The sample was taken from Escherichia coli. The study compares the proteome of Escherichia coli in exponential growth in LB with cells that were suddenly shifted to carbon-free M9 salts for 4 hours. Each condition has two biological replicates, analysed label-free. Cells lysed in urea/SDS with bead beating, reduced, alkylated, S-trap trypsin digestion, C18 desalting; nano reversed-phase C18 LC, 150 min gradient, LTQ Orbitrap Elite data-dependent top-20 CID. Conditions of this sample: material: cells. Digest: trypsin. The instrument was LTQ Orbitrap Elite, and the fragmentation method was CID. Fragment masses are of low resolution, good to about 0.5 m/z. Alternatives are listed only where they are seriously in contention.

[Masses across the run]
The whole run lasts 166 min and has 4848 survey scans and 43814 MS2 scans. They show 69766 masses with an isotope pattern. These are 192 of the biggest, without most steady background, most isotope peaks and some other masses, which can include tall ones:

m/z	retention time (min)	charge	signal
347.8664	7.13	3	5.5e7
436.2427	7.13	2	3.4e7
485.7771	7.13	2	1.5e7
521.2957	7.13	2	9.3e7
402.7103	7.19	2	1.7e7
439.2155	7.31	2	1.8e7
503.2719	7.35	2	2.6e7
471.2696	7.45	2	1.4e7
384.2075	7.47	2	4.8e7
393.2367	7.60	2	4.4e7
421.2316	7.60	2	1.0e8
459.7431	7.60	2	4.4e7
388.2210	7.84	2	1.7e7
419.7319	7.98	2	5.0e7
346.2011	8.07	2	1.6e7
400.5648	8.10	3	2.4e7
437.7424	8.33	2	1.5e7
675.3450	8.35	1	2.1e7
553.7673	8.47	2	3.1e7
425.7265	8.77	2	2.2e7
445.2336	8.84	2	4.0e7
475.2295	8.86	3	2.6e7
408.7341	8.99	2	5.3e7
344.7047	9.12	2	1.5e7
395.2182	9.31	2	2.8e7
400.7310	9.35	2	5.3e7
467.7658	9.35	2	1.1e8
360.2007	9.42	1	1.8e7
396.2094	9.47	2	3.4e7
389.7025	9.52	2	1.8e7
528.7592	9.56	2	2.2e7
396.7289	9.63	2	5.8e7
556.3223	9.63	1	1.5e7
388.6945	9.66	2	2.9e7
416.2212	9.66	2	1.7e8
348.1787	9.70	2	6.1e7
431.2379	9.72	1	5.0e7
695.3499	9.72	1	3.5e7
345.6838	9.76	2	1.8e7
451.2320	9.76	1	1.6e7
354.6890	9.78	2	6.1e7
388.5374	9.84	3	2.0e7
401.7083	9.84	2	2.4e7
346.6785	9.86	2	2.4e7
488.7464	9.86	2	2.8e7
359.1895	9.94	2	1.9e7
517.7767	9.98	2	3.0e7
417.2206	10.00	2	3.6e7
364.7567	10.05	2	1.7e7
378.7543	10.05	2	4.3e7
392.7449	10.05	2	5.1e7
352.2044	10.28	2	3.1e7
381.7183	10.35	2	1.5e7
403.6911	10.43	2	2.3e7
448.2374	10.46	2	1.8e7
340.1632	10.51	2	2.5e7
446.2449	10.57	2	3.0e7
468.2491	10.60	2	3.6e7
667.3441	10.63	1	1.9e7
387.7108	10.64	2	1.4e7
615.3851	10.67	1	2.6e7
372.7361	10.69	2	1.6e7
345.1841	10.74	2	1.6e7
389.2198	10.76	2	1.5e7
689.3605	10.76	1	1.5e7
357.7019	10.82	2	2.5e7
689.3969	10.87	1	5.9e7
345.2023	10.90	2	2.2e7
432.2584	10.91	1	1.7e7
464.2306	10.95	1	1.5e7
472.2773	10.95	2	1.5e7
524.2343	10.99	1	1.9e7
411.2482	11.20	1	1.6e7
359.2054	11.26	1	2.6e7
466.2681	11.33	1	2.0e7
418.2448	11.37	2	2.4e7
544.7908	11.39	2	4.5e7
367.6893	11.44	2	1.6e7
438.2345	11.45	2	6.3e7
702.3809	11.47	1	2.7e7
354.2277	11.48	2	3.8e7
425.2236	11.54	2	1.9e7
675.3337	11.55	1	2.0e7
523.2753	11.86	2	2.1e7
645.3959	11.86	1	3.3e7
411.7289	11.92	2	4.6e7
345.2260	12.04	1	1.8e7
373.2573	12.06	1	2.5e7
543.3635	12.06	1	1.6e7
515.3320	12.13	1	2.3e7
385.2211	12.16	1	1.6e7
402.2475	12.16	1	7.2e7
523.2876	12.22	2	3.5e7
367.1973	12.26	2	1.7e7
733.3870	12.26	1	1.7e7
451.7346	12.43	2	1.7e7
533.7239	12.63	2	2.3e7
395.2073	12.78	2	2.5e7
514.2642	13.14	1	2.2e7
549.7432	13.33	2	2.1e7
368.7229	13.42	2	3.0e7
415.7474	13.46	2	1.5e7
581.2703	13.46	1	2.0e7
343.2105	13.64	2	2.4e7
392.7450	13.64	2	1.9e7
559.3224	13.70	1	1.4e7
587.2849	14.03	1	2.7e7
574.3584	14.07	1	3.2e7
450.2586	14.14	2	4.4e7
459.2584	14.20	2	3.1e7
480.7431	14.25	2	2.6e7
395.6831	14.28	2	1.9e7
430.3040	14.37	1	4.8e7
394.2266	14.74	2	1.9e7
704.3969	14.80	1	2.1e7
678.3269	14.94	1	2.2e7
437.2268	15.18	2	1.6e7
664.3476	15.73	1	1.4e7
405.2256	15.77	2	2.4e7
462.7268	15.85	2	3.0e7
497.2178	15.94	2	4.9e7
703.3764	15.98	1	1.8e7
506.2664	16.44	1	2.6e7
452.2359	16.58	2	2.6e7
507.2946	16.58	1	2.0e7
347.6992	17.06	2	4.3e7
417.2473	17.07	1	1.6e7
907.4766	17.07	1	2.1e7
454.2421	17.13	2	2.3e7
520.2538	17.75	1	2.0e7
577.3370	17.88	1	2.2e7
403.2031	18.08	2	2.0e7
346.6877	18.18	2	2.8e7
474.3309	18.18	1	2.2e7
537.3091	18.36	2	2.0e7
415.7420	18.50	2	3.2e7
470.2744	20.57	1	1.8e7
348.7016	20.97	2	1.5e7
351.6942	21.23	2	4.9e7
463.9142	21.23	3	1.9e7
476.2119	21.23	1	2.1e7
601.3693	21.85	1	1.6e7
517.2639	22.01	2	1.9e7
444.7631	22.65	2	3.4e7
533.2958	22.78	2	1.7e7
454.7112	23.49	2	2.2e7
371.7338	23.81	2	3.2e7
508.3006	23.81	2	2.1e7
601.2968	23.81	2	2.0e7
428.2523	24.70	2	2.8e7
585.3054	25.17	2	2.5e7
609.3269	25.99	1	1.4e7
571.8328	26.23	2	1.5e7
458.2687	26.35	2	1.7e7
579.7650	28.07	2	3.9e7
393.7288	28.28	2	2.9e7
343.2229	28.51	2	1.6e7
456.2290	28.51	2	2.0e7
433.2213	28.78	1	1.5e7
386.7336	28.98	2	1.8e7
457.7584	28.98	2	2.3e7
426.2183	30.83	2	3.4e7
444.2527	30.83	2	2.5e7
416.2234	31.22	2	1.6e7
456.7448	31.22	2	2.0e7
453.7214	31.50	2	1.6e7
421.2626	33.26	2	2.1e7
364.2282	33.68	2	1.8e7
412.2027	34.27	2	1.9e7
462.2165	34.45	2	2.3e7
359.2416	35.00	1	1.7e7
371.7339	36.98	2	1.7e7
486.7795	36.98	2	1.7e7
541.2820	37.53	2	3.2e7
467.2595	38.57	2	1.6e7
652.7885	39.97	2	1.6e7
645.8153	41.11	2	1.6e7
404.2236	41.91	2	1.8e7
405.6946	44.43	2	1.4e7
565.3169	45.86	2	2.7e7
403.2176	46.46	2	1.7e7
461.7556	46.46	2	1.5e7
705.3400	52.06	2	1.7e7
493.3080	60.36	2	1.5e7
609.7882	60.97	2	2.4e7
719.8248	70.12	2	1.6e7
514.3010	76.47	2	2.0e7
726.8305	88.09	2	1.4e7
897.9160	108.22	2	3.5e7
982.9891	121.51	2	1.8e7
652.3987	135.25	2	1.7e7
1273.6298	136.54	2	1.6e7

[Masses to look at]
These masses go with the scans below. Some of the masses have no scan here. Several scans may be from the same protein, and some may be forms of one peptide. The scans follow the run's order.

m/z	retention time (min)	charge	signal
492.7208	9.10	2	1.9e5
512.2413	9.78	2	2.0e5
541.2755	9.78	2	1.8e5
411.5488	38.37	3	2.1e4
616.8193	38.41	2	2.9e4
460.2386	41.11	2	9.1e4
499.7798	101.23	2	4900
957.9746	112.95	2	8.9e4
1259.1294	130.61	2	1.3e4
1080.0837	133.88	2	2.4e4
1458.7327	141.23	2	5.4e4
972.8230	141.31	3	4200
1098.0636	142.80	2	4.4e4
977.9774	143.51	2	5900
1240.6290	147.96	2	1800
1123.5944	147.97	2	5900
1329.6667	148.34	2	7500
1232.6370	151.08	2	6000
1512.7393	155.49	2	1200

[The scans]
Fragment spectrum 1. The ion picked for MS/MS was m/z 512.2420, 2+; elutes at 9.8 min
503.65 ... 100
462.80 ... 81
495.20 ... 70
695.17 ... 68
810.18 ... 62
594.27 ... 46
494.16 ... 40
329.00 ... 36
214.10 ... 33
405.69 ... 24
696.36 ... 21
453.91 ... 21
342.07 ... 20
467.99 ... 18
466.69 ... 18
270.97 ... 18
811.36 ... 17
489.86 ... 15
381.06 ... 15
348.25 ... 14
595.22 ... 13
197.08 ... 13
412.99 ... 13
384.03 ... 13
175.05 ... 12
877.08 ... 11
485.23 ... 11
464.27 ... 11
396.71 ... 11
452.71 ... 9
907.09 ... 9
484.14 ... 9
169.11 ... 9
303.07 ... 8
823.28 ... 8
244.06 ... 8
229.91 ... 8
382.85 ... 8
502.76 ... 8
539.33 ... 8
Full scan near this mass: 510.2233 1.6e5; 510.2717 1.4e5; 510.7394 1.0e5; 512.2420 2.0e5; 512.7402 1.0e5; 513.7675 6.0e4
Top hit: VNDTMC[Carbamidomethyl]KR (0.99)
From: PTS system N-acetylglucosamine-specific EIICBA component (nagE, P09323)
Fragment ions: 175.05 is y1 | 197.08 is b2-NH3 | 214.10 is b2 | 303.07 is y2 | 329.00 is b3 | 348.25 is y5^2+ | 405.69 is y6^2+ | 412.99 is b4-NH3 | 462.80 is y7^2+ | 594.27 is y4 | 595.22 is y4 isotope | 695.17 is y5 | 696.36 is y5 isotope | 810.18 is y6 | 811.36 is y6 isotope

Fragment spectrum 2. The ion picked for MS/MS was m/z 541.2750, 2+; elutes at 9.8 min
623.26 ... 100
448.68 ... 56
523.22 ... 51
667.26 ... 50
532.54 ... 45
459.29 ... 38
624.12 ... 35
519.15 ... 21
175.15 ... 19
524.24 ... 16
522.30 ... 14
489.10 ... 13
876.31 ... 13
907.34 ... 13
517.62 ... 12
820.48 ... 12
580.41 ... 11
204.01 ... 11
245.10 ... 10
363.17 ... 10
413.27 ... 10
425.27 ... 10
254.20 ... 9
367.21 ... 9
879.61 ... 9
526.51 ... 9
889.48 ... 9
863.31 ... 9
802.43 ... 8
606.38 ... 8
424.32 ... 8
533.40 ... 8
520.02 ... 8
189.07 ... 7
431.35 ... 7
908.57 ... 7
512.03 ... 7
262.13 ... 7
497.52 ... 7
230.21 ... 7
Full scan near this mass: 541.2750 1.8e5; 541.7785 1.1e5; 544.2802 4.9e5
Top hit: STNRPYTSR (0.99)
From: Fructose-1,6-bisphosphatase class 1 (fbp, P0A993)
Fragment ions: 175.15 is y1 | 189.07 is b2 | 230.21 is b4^2+ | 245.10 is y2-NH3 | 262.13 is y2 | 363.17 is y3 | 431.35 is a4 | 459.29 is b4 | 526.51 is y4 | 532.54 is prec-H2O^2+ | 606.38 is y5-NH3 | 623.26 is y5 | 624.12 is y5 isotope | 802.43 is b7-H2O | 820.48 is b7 | 889.48 is b8-H2O | 907.34 is b8

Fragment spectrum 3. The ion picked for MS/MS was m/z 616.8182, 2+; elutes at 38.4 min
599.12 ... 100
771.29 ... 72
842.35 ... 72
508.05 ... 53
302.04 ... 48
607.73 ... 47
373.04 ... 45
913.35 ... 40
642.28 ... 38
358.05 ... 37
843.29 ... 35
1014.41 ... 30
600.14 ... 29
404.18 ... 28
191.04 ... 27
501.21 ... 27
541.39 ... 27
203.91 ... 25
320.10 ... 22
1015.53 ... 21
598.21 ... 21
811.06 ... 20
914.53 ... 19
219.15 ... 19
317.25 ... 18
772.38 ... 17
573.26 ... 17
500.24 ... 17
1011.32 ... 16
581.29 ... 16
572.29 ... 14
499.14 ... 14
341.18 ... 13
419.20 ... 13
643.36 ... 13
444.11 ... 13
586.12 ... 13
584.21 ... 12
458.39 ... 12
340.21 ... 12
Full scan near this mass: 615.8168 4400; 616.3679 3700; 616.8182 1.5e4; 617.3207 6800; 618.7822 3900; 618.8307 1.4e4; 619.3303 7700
Top hit: AFTAAETHSIGK (0.99)
From: UPF0718 protein YraQ (yraQ, P45468)
Fragment ions: 191.04 is a2 | 219.15 is b2 | 302.04 is b3-H2O | 317.25 is y3 | 320.10 is b3 | 373.04 is b4-H2O | 404.18 is y4 | 444.11 is b5-H2O | 508.05 is y10^2+ | 573.26 is b6-H2O | 581.29 is y11^2+ | 607.73 is prec-H2O^2+ | 642.28 is y6 | 643.36 is y6 isotope | 771.29 is y7 | 772.38 is y7 isotope | 842.35 is y8 | 843.29 is y8 isotope | 913.35 is y9 | 914.53 is y9 isotope | 1011.32 is b10-H2O | 1014.41 is y10 | 1015.53 is y10 isotope

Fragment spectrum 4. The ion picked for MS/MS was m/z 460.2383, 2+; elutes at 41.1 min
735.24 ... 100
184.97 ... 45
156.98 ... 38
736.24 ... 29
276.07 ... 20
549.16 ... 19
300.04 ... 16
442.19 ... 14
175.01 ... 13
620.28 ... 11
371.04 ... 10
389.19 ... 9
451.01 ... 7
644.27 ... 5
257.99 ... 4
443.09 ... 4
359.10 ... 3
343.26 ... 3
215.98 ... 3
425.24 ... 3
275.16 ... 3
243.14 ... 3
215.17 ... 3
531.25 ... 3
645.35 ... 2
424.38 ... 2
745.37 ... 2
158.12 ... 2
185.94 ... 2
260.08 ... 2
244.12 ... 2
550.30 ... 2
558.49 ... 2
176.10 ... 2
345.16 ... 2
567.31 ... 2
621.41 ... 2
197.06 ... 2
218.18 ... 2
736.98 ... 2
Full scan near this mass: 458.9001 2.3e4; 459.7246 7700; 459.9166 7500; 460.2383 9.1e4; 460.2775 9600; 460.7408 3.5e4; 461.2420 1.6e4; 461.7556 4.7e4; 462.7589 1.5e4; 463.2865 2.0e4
Top hit: AIDAC[Carbamidomethyl]ITR (0.99)
From: PTS system N-acetylglucosamine-specific EIICBA component (nagE, P09323)
Fragment ions: 156.98 is a2 or y1-H2O | 175.01 is y1 | 184.97 is b2 | 257.99 is y2-H2O | 275.16 is y4^2+ | 276.07 is y2 | 300.04 is b3 | 371.04 is b4 | 389.19 is y3 | 549.16 is y4 | 550.30 is y4 isotope | 620.28 is y5 | 621.41 is y5 isotope | 644.27 is b6 | 645.35 is b6 isotope | 735.24 is y6 | 736.24 is y6 isotope | 745.37 is b7

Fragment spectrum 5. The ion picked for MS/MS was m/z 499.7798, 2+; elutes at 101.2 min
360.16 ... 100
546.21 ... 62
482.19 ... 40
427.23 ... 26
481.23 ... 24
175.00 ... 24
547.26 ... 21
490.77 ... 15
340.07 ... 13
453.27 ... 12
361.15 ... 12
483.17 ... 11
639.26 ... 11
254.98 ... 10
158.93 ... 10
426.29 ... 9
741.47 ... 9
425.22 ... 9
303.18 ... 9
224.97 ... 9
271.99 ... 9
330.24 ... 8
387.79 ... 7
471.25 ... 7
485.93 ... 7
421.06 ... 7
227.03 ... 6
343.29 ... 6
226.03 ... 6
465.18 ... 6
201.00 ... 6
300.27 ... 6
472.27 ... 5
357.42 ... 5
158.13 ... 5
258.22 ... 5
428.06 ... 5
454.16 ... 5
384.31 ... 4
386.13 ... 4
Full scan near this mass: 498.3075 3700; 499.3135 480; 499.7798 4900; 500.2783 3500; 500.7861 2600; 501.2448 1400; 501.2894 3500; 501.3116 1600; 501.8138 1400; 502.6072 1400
Top hit: [Gln->pyro-Glu]-QLDLWGKR (0.90)
From: Uncharacterized ABC transporter ATP-binding protein YadG (yadG, P36879)
Fragment ions: 158.93 is imm(W) | 175.00 is y1 | 224.97 is b2 | 303.18 is y2 | 330.24 is y5^2+ | 340.07 is b3 | 360.16 is y3 | 361.15 is y3 isotope | 387.79 is y6^2+ | 425.22 is a4 | 453.27 is b4 | 454.16 is b4 isotope | 490.77 is prec-H2O^2+ | 546.21 is y4 | 547.26 is y4 isotope | 639.26 is b5

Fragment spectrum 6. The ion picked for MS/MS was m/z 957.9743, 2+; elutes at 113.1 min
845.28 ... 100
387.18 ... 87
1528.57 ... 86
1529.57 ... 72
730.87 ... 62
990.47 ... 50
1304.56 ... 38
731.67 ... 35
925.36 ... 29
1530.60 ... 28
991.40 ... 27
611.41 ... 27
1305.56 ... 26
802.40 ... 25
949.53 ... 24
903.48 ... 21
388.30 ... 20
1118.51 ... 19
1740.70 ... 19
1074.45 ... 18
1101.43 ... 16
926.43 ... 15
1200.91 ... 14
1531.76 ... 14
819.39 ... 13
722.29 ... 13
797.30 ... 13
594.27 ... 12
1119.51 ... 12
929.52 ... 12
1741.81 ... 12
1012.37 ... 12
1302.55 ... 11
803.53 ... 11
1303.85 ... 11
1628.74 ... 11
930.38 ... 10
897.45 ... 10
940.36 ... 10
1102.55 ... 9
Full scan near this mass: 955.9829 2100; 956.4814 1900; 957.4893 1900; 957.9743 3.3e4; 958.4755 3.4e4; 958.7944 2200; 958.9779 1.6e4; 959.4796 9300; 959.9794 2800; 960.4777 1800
Top hit: [Gln->pyro-Glu]-QDIDRWQSTSVNDVLR (0.99)
From: Vitamin B12 transporter BtuB (btuB, P06129)
Fragment ions: 387.18 is y3 | 388.30 is y3 isotope | 594.27 is b5-NH3 | 611.41 is b5 | 730.87 is y12^2+ | 797.30 is b6 | 802.40 is y7 | 803.53 is y7 isotope | 845.28 is y14^2+ | 897.45 is a7 | 903.48 is y8 | 925.36 is b7 | 926.43 is b7 isotope | 990.47 is y9 | 991.40 is y9 isotope | 1012.37 is b8 | 1101.43 is y10-NH3 | 1102.55 is y10-NH3 isotope | 1118.51 is y10 | 1119.51 is y10 isotope | 1304.56 is y11 | 1305.56 is y11 isotope | 1528.57 is b13 | 1529.57 is b13 isotope | 1740.70 is b15 | 1741.81 is b15 isotope

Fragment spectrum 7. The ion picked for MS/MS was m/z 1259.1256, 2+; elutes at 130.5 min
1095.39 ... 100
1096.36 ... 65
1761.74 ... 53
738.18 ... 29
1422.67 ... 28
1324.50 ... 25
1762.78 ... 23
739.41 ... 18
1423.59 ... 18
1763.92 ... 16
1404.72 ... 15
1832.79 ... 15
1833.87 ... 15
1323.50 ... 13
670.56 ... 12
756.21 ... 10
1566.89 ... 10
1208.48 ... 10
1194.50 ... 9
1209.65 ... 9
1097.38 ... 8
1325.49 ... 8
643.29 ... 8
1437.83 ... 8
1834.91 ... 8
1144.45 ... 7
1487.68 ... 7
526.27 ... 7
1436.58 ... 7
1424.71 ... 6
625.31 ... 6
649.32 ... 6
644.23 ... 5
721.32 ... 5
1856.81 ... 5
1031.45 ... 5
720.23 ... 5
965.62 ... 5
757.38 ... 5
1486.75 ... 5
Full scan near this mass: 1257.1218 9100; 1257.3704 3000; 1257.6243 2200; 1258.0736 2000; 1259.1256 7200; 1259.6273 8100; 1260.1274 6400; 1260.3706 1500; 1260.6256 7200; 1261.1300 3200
Top hit: ETPQTQAPVEIDIPEAQGGFFSR (0.90)
From: UPF0718 protein YraQ (yraQ, P45468)
Fragment ions: 738.18 is b7-H2O | 756.21 is b7 | 757.38 is b7 isotope | 1031.45 is y19^2+ | 1095.39 is y10 | 1096.36 is y10 isotope | 1144.45 is y21^2+ | 1194.50 is b11 | 1208.48 is y11 | 1209.65 is y11 isotope | 1323.50 is y12 | 1404.72 is b13-H2O | 1422.67 is b13 | 1423.59 is b13 isotope | 1436.58 is y13 | 1761.74 is y16 | 1762.78 is y16 isotope | 1832.79 is y17 | 1833.87 is y17 isotope

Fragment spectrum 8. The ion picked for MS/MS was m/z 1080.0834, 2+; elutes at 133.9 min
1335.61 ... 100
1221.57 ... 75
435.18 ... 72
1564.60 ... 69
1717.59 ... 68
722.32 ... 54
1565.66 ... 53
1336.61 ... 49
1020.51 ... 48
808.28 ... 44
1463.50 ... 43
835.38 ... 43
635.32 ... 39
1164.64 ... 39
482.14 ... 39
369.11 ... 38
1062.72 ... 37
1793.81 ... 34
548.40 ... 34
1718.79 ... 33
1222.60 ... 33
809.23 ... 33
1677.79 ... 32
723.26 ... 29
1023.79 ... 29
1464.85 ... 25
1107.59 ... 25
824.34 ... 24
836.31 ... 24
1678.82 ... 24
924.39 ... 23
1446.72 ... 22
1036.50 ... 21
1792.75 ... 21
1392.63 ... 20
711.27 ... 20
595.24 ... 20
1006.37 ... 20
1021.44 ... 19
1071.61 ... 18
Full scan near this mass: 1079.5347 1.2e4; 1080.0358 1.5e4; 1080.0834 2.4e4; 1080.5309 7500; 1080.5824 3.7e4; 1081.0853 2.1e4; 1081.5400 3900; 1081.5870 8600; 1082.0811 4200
Top hit: LPGVDITQNGGSGQLSSIFIR (0.99)
From: Vitamin B12 transporter BtuB (btuB, P06129)
Fragment ions: 435.18 is y3 | 482.14 is b5 | 548.40 is y4 | 595.24 is b6 | 635.32 is y5 | 722.32 is y6 | 723.26 is y6 isotope | 824.34 is b8 | 835.38 is y7 | 836.31 is y7 isotope | 1020.51 is y9 | 1021.44 is y9 isotope | 1023.79 is y20^2+ | 1107.59 is y10 | 1164.64 is y11 | 1221.57 is y12 | 1222.60 is y12 isotope | 1335.61 is y13 | 1336.61 is y13 isotope | 1446.72 is y14-NH3 | 1463.50 is y14 | 1564.60 is y15 | 1565.66 is y15 isotope | 1677.79 is y16 | 1678.82 is y16 isotope | 1792.75 is y17

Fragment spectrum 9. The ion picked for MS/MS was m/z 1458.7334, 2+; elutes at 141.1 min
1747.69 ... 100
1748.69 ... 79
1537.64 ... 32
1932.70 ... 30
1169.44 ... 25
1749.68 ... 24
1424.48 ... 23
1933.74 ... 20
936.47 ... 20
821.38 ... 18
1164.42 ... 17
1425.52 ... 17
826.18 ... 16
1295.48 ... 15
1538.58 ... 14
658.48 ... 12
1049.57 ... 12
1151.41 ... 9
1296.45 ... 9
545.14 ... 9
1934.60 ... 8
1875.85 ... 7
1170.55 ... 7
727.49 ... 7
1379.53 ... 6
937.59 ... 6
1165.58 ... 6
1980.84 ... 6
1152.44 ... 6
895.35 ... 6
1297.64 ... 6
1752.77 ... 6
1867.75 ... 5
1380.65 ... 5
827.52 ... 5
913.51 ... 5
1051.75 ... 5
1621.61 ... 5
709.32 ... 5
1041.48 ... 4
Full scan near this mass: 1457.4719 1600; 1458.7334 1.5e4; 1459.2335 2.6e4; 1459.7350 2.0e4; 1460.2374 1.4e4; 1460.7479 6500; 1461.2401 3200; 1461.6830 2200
Top hit: LVEEGAQVSAGQPILEMDLDYLNANAR (0.99)
From: PTS system N-acetylglucosamine-specific EIICBA component (nagE, P09323)
Fragment ions: 545.14 is y5 | 658.48 is y6 | 709.32 is b7-H2O | 821.38 is y7 | 826.18 is b8 | 895.35 is b9-H2O | 913.51 is b9 | 936.47 is y8 | 937.59 is y8 isotope | 1041.48 is b11 | 1049.57 is y9 | 1151.41 is b12-H2O | 1164.42 is y10 | 1165.58 is y10 isotope | 1169.44 is b12 | 1170.55 is b12 isotope | 1295.48 is y11 | 1296.45 is y11 isotope | 1379.53 is b14 | 1380.65 is b14 isotope | 1424.48 is y12 | 1425.52 is y12 isotope | 1537.64 is y13 | 1538.58 is y13 isotope | 1621.61 is b16 | 1747.69 is y15 | 1748.69 is y15 isotope | 1752.77 is b17 | 1867.75 is b18 | 1875.85 is y16 | 1932.70 is y17 | 1933.74 is y17 isotope | 1980.84 is b19

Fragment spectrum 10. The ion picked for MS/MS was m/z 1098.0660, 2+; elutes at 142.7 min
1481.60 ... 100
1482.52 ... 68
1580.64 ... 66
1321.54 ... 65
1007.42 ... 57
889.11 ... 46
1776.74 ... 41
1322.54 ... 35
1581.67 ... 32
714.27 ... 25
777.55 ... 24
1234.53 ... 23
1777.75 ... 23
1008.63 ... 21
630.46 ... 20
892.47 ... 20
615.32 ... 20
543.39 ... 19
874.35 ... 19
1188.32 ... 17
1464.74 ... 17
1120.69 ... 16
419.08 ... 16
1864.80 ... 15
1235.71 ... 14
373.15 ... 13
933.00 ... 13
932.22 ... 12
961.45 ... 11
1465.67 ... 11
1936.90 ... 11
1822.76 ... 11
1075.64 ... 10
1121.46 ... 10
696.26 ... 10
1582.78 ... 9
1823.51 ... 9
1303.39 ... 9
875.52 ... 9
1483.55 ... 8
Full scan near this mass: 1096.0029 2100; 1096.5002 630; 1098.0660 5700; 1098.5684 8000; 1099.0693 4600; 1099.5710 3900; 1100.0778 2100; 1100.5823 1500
Top hit: SMISPVVC[Carbamidomethyl]SNIDDFSGLIIK (0.99)
From: PTS system N-acetylglucosamine-specific EIICBA component (nagE, P09323)
Fragment ions: 373.15 is y3 | 419.08 is b4 | 543.39 is y5 | 615.32 is b6 | 630.46 is y6 | 696.26 is b7-H2O | 714.27 is b7 | 777.55 is y7 | 874.35 is b8 | 875.52 is b8 isotope | 889.11 is y16^2+ | 892.47 is y8 | 932.22 is y17^2+ | 961.45 is b9 | 1007.42 is y9 | 1120.69 is y10 | 1188.32 is b11 | 1234.53 is y11 | 1235.71 is y11 isotope | 1303.39 is b12 | 1321.54 is y12 | 1322.54 is y12 isotope | 1481.60 is y13 | 1482.52 is y13 isotope | 1580.64 is y14 | 1581.67 is y14 isotope | 1776.74 is y16 | 1777.75 is y16 isotope | 1822.76 is b17

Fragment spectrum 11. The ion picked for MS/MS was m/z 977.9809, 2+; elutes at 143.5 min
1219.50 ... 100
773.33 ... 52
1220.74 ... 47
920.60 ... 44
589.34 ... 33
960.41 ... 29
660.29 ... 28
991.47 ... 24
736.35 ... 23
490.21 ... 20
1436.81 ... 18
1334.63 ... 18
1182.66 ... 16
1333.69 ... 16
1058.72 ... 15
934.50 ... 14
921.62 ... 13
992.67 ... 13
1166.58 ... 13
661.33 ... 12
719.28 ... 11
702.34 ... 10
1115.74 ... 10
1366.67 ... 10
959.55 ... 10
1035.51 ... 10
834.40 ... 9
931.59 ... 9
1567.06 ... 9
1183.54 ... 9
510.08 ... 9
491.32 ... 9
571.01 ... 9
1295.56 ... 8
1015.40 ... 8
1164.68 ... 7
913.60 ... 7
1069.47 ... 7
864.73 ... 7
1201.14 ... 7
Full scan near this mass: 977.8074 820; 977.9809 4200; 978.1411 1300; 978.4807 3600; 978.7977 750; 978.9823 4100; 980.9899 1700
Top hit: LLYECNPMAFLAEQAGGK (0.99)
From: Fructose-1,6-bisphosphatase class 1 (fbp, P0A993)
Fragment ions: 589.34 is y6 | 660.29 is y7 | 661.33 is y7 isotope | 719.28 is b6-NH3 | 736.35 is b6 | 773.33 is y8 | 864.73 is y16^2+ | 920.60 is y9 | 991.47 is y10 | 1035.51 is b9 | 1164.68 is b10-H2O | 1182.66 is b10 | 1183.54 is b10 isotope | 1219.50 is y12 | 1295.56 is b11 | 1333.69 is y13 | 1366.67 is b12 | 1436.81 is y14

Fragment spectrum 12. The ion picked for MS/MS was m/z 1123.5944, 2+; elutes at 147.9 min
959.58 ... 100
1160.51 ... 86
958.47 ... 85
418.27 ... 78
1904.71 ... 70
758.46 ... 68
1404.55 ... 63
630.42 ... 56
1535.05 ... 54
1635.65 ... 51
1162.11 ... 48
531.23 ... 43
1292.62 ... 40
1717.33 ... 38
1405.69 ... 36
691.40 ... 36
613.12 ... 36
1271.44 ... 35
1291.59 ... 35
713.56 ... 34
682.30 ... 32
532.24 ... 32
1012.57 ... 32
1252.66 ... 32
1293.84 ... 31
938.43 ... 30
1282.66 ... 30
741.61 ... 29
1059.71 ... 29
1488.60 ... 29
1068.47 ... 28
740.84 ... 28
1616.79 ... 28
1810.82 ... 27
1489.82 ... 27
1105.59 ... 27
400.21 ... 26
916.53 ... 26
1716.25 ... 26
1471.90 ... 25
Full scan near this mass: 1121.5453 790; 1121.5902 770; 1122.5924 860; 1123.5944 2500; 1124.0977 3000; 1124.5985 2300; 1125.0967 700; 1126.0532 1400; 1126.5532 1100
Top hit: AVTAPTATEIMTTSIQVLENR (0.99)
From: NTE family protein RssA (rssA, P0AFR0)
Fragment ions: 400.21 is y3-H2O | 418.27 is y3 | 531.23 is y4 | 630.42 is y5 | 713.56 is b8 | 758.46 is y6 | 938.43 is b10-NH3 | 958.47 is y8 | 1059.71 is y9 | 1068.47 is b11-H2O | 1160.51 is y10 | 1291.59 is y11 | 1404.55 is y12 | 1405.69 is y12 isotope | 1488.60 is b15 | 1616.79 is b16 | 1810.82 is b18-H2O

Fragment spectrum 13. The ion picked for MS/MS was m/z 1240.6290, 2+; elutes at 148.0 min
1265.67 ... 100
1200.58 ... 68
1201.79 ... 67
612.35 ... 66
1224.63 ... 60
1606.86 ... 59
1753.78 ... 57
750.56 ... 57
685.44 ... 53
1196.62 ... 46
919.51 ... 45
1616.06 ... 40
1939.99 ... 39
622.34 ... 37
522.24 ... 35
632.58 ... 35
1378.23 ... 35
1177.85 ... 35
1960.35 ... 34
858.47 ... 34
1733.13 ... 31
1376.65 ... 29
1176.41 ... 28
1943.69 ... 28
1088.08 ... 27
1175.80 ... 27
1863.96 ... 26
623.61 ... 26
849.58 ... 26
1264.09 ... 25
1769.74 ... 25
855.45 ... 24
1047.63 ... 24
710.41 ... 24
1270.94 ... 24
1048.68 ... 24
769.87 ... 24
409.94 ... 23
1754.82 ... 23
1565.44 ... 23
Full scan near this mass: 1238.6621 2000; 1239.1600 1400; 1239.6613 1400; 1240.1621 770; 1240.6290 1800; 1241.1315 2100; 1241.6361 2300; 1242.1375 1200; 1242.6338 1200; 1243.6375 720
Top hit: EQGINSVFTQLSEQGIQVLSM[Oxidation]R (0.90)
From: Uncharacterized ABC transporter ATP-binding protein YadG (yadG, P36879)
Fragment ions: 522.24 is y4 | 612.35 is b6-NH3 | 632.58 is y11^2+ | 710.41 is b7-H2O | 858.47 is b8-NH3 | 919.51 is y8 | 1047.63 is y9 | 1176.41 is y10 or y21^2+ | 1200.58 is b11-NH3 | 1376.65 is y12

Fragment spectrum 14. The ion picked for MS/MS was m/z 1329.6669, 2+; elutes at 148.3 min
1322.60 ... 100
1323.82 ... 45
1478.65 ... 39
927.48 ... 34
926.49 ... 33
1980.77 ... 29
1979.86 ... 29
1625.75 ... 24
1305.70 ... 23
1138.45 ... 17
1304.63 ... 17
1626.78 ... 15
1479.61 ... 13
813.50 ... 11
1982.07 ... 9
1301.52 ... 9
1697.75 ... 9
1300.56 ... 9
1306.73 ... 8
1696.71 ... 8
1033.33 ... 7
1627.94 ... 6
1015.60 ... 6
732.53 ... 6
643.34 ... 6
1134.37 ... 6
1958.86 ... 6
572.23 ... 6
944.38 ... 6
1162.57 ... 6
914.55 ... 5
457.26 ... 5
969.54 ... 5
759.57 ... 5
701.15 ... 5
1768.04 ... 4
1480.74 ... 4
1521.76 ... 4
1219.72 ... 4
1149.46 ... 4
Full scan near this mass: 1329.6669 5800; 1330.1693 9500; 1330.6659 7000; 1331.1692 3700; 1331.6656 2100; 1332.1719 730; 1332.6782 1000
Top hit: TTFSLEPDAAFGVPSPDLIQYFSR (0.90)
From: FKBP-type 16 kDa peptidyl-prolyl cis-trans isomerase (fkpB, P0AEM2)
Fragment ions: 572.23 is y4 | 813.50 is y14^2+ or y6 | 926.49 is y7 | 944.38 is b9-H2O | 1033.33 is b10 | 1138.45 is y9 | 1162.57 is b11-H2O | 1219.72 is y22-H2O^2+ | 1304.63 is y11-H2O | 1322.60 is y11 | 1478.65 is y13 | 1479.61 is y13 isotope | 1625.75 is y14 | 1626.78 is y14 isotope | 1696.71 is y15 | 1697.75 is y15 isotope | 1958.86 is b19 | 1979.86 is y18 | 1980.77 is y18 isotope

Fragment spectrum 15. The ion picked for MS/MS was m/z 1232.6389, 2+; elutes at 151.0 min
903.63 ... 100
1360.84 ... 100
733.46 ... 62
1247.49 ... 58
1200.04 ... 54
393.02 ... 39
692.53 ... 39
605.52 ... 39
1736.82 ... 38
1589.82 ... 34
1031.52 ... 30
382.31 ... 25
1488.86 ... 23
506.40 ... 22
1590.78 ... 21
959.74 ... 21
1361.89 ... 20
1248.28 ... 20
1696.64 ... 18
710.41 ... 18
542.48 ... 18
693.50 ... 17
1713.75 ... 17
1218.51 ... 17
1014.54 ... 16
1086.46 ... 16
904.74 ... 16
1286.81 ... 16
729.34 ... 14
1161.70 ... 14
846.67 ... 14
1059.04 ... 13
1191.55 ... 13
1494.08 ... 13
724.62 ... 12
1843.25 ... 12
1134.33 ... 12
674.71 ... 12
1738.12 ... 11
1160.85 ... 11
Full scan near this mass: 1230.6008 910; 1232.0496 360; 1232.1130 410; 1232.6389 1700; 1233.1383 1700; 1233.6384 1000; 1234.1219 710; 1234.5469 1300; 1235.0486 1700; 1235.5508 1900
Compared with scan 13, this peptide measures about 15.98 Da lighter. Shifted by that mass: that scan's y4 to 506.40, y8 to 903.63, y9 to 1031.52, y12 to 1360.84.
Top hit: EQGINSVFTQLSEQGIQVLSMR (0.99)
From: Uncharacterized ABC transporter ATP-binding protein YadG (yadG, P36879)
Fragment ions: 393.02 is y3 | 506.40 is y4 | 542.48 is b5 | 605.52 is y5 | 710.41 is b7-H2O | 733.46 is y6 | 846.67 is y7 | 903.63 is y8 | 904.74 is y8 isotope | 959.74 is b9-NH3 | 1014.54 is y9-NH3 | 1031.52 is y9 | 1086.46 is b10-H2O | 1160.85 is y10 | 1247.49 is y11 | 1286.81 is b12-H2O | 1360.84 is y12 | 1361.89 is y12 isotope | 1488.86 is y13 | 1589.82 is y14 | 1590.78 is y14 isotope | 1713.75 is b16-H2O | 1736.82 is y15

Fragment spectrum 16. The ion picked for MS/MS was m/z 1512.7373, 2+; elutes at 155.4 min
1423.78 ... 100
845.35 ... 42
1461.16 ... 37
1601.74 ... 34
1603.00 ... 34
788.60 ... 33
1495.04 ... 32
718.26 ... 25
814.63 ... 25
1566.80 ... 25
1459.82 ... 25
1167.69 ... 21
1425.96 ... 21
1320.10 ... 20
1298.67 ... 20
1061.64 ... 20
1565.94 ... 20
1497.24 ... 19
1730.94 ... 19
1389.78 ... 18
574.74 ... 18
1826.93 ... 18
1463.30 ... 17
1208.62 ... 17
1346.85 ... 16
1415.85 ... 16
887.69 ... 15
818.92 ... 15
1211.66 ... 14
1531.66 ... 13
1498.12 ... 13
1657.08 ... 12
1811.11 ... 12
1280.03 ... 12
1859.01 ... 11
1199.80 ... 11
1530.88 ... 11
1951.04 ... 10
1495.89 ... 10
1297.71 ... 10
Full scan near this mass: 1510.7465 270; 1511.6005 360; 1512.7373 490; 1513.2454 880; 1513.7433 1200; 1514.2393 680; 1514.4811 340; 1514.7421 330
Top hit: [Gln->pyro-Glu]-QHPELEAGPQEFLAAGASFNQMVTALER (0.90)
From: Sensor protein CpxA (cpxA, P0AE84)
Fragment ions: 788.60 is b7 | 845.35 is b8 | 1061.64 is y9 | 1199.80 is b11 | 1208.62 is y10 | 1346.85 is b12 | 1423.78 is y13 | 1425.96 is b27^2+ | 1459.82 is b13 | 1495.04 is y14 | 1495.89 is y14 isotope | 1530.88 is b14 | 1565.94 is y15 | 1601.74 is b15

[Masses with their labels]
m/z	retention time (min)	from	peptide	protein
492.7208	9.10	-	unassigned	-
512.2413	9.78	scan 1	VNDTMC[Carbamidomethyl]KR	nagE
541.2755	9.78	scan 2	STNRPYTSR	fbp
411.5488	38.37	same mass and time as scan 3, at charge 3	AFTAAETHSIGK	yraQ
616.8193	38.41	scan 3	AFTAAETHSIGK	yraQ
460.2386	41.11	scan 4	AIDAC[Carbamidomethyl]ITR	nagE
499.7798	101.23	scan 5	[Gln->pyro-Glu]-QLDLWGKR	yadG
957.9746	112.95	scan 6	[Gln->pyro-Glu]-QDIDRWQSTSVNDVLR	btuB
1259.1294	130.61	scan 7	ETPQTQAPVEIDIPEAQGGFFSR	yraQ
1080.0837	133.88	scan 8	LPGVDITQNGGSGQLSSIFIR	btuB
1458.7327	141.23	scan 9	LVEEGAQVSAGQPILEMDLDYLNANAR	nagE
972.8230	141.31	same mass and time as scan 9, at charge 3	LVEEGAQVSAGQPILEMDLDYLNANAR	nagE
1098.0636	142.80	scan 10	SMISPVVC[Carbamidomethyl]SNIDDFSGLIIK	nagE
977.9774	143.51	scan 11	LLYECNPMAFLAEQAGGK	fbp
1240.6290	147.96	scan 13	EQGINSVFTQLSEQGIQVLSM[Oxidation]R	yadG
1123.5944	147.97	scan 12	AVTAPTATEIMTTSIQVLENR	rssA
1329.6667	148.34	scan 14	TTFSLEPDAAFGVPSPDLIQYFSR	fkpB
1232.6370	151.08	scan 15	EQGINSVFTQLSEQGIQVLSMR	yadG
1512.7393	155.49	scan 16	[Gln->pyro-Glu]-QHPELEAGPQEFLAAGASFNQMVTALER	cpxA

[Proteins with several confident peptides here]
- Scans 1, 4, 9 and 10: 4 peptides of PTS system N-acetylglucosamine-specific EIICBA component (nagE, P09323). These scans cover residues 408-415, 426-433 and 585-631 of its 648 residues.
- Scans 2 and 11: 2 peptides of Fructose-1,6-bisphosphatase class 1 (fbp, P0A993). These scans cover residues 230-238 and 272-289 of its 332 residues.
- Scans 3 and 7: 2 peptides of UPF0718 protein YraQ (yraQ, P45468). These scans cover residues 41-52 and 197-219 of its 346 residues.
- Scans 5, 13 and 15: 2 peptides of Uncharacterized ABC transporter ATP-binding protein YadG (yadG, P36879). These scans cover residues 123-130 and 265-286 of its 308 residues.
- Scans 6 and 8: 2 peptides of Vitamin B12 transporter BtuB (btuB, P06129). These scans cover residues 52-67 and 69-89 of its 614 residues.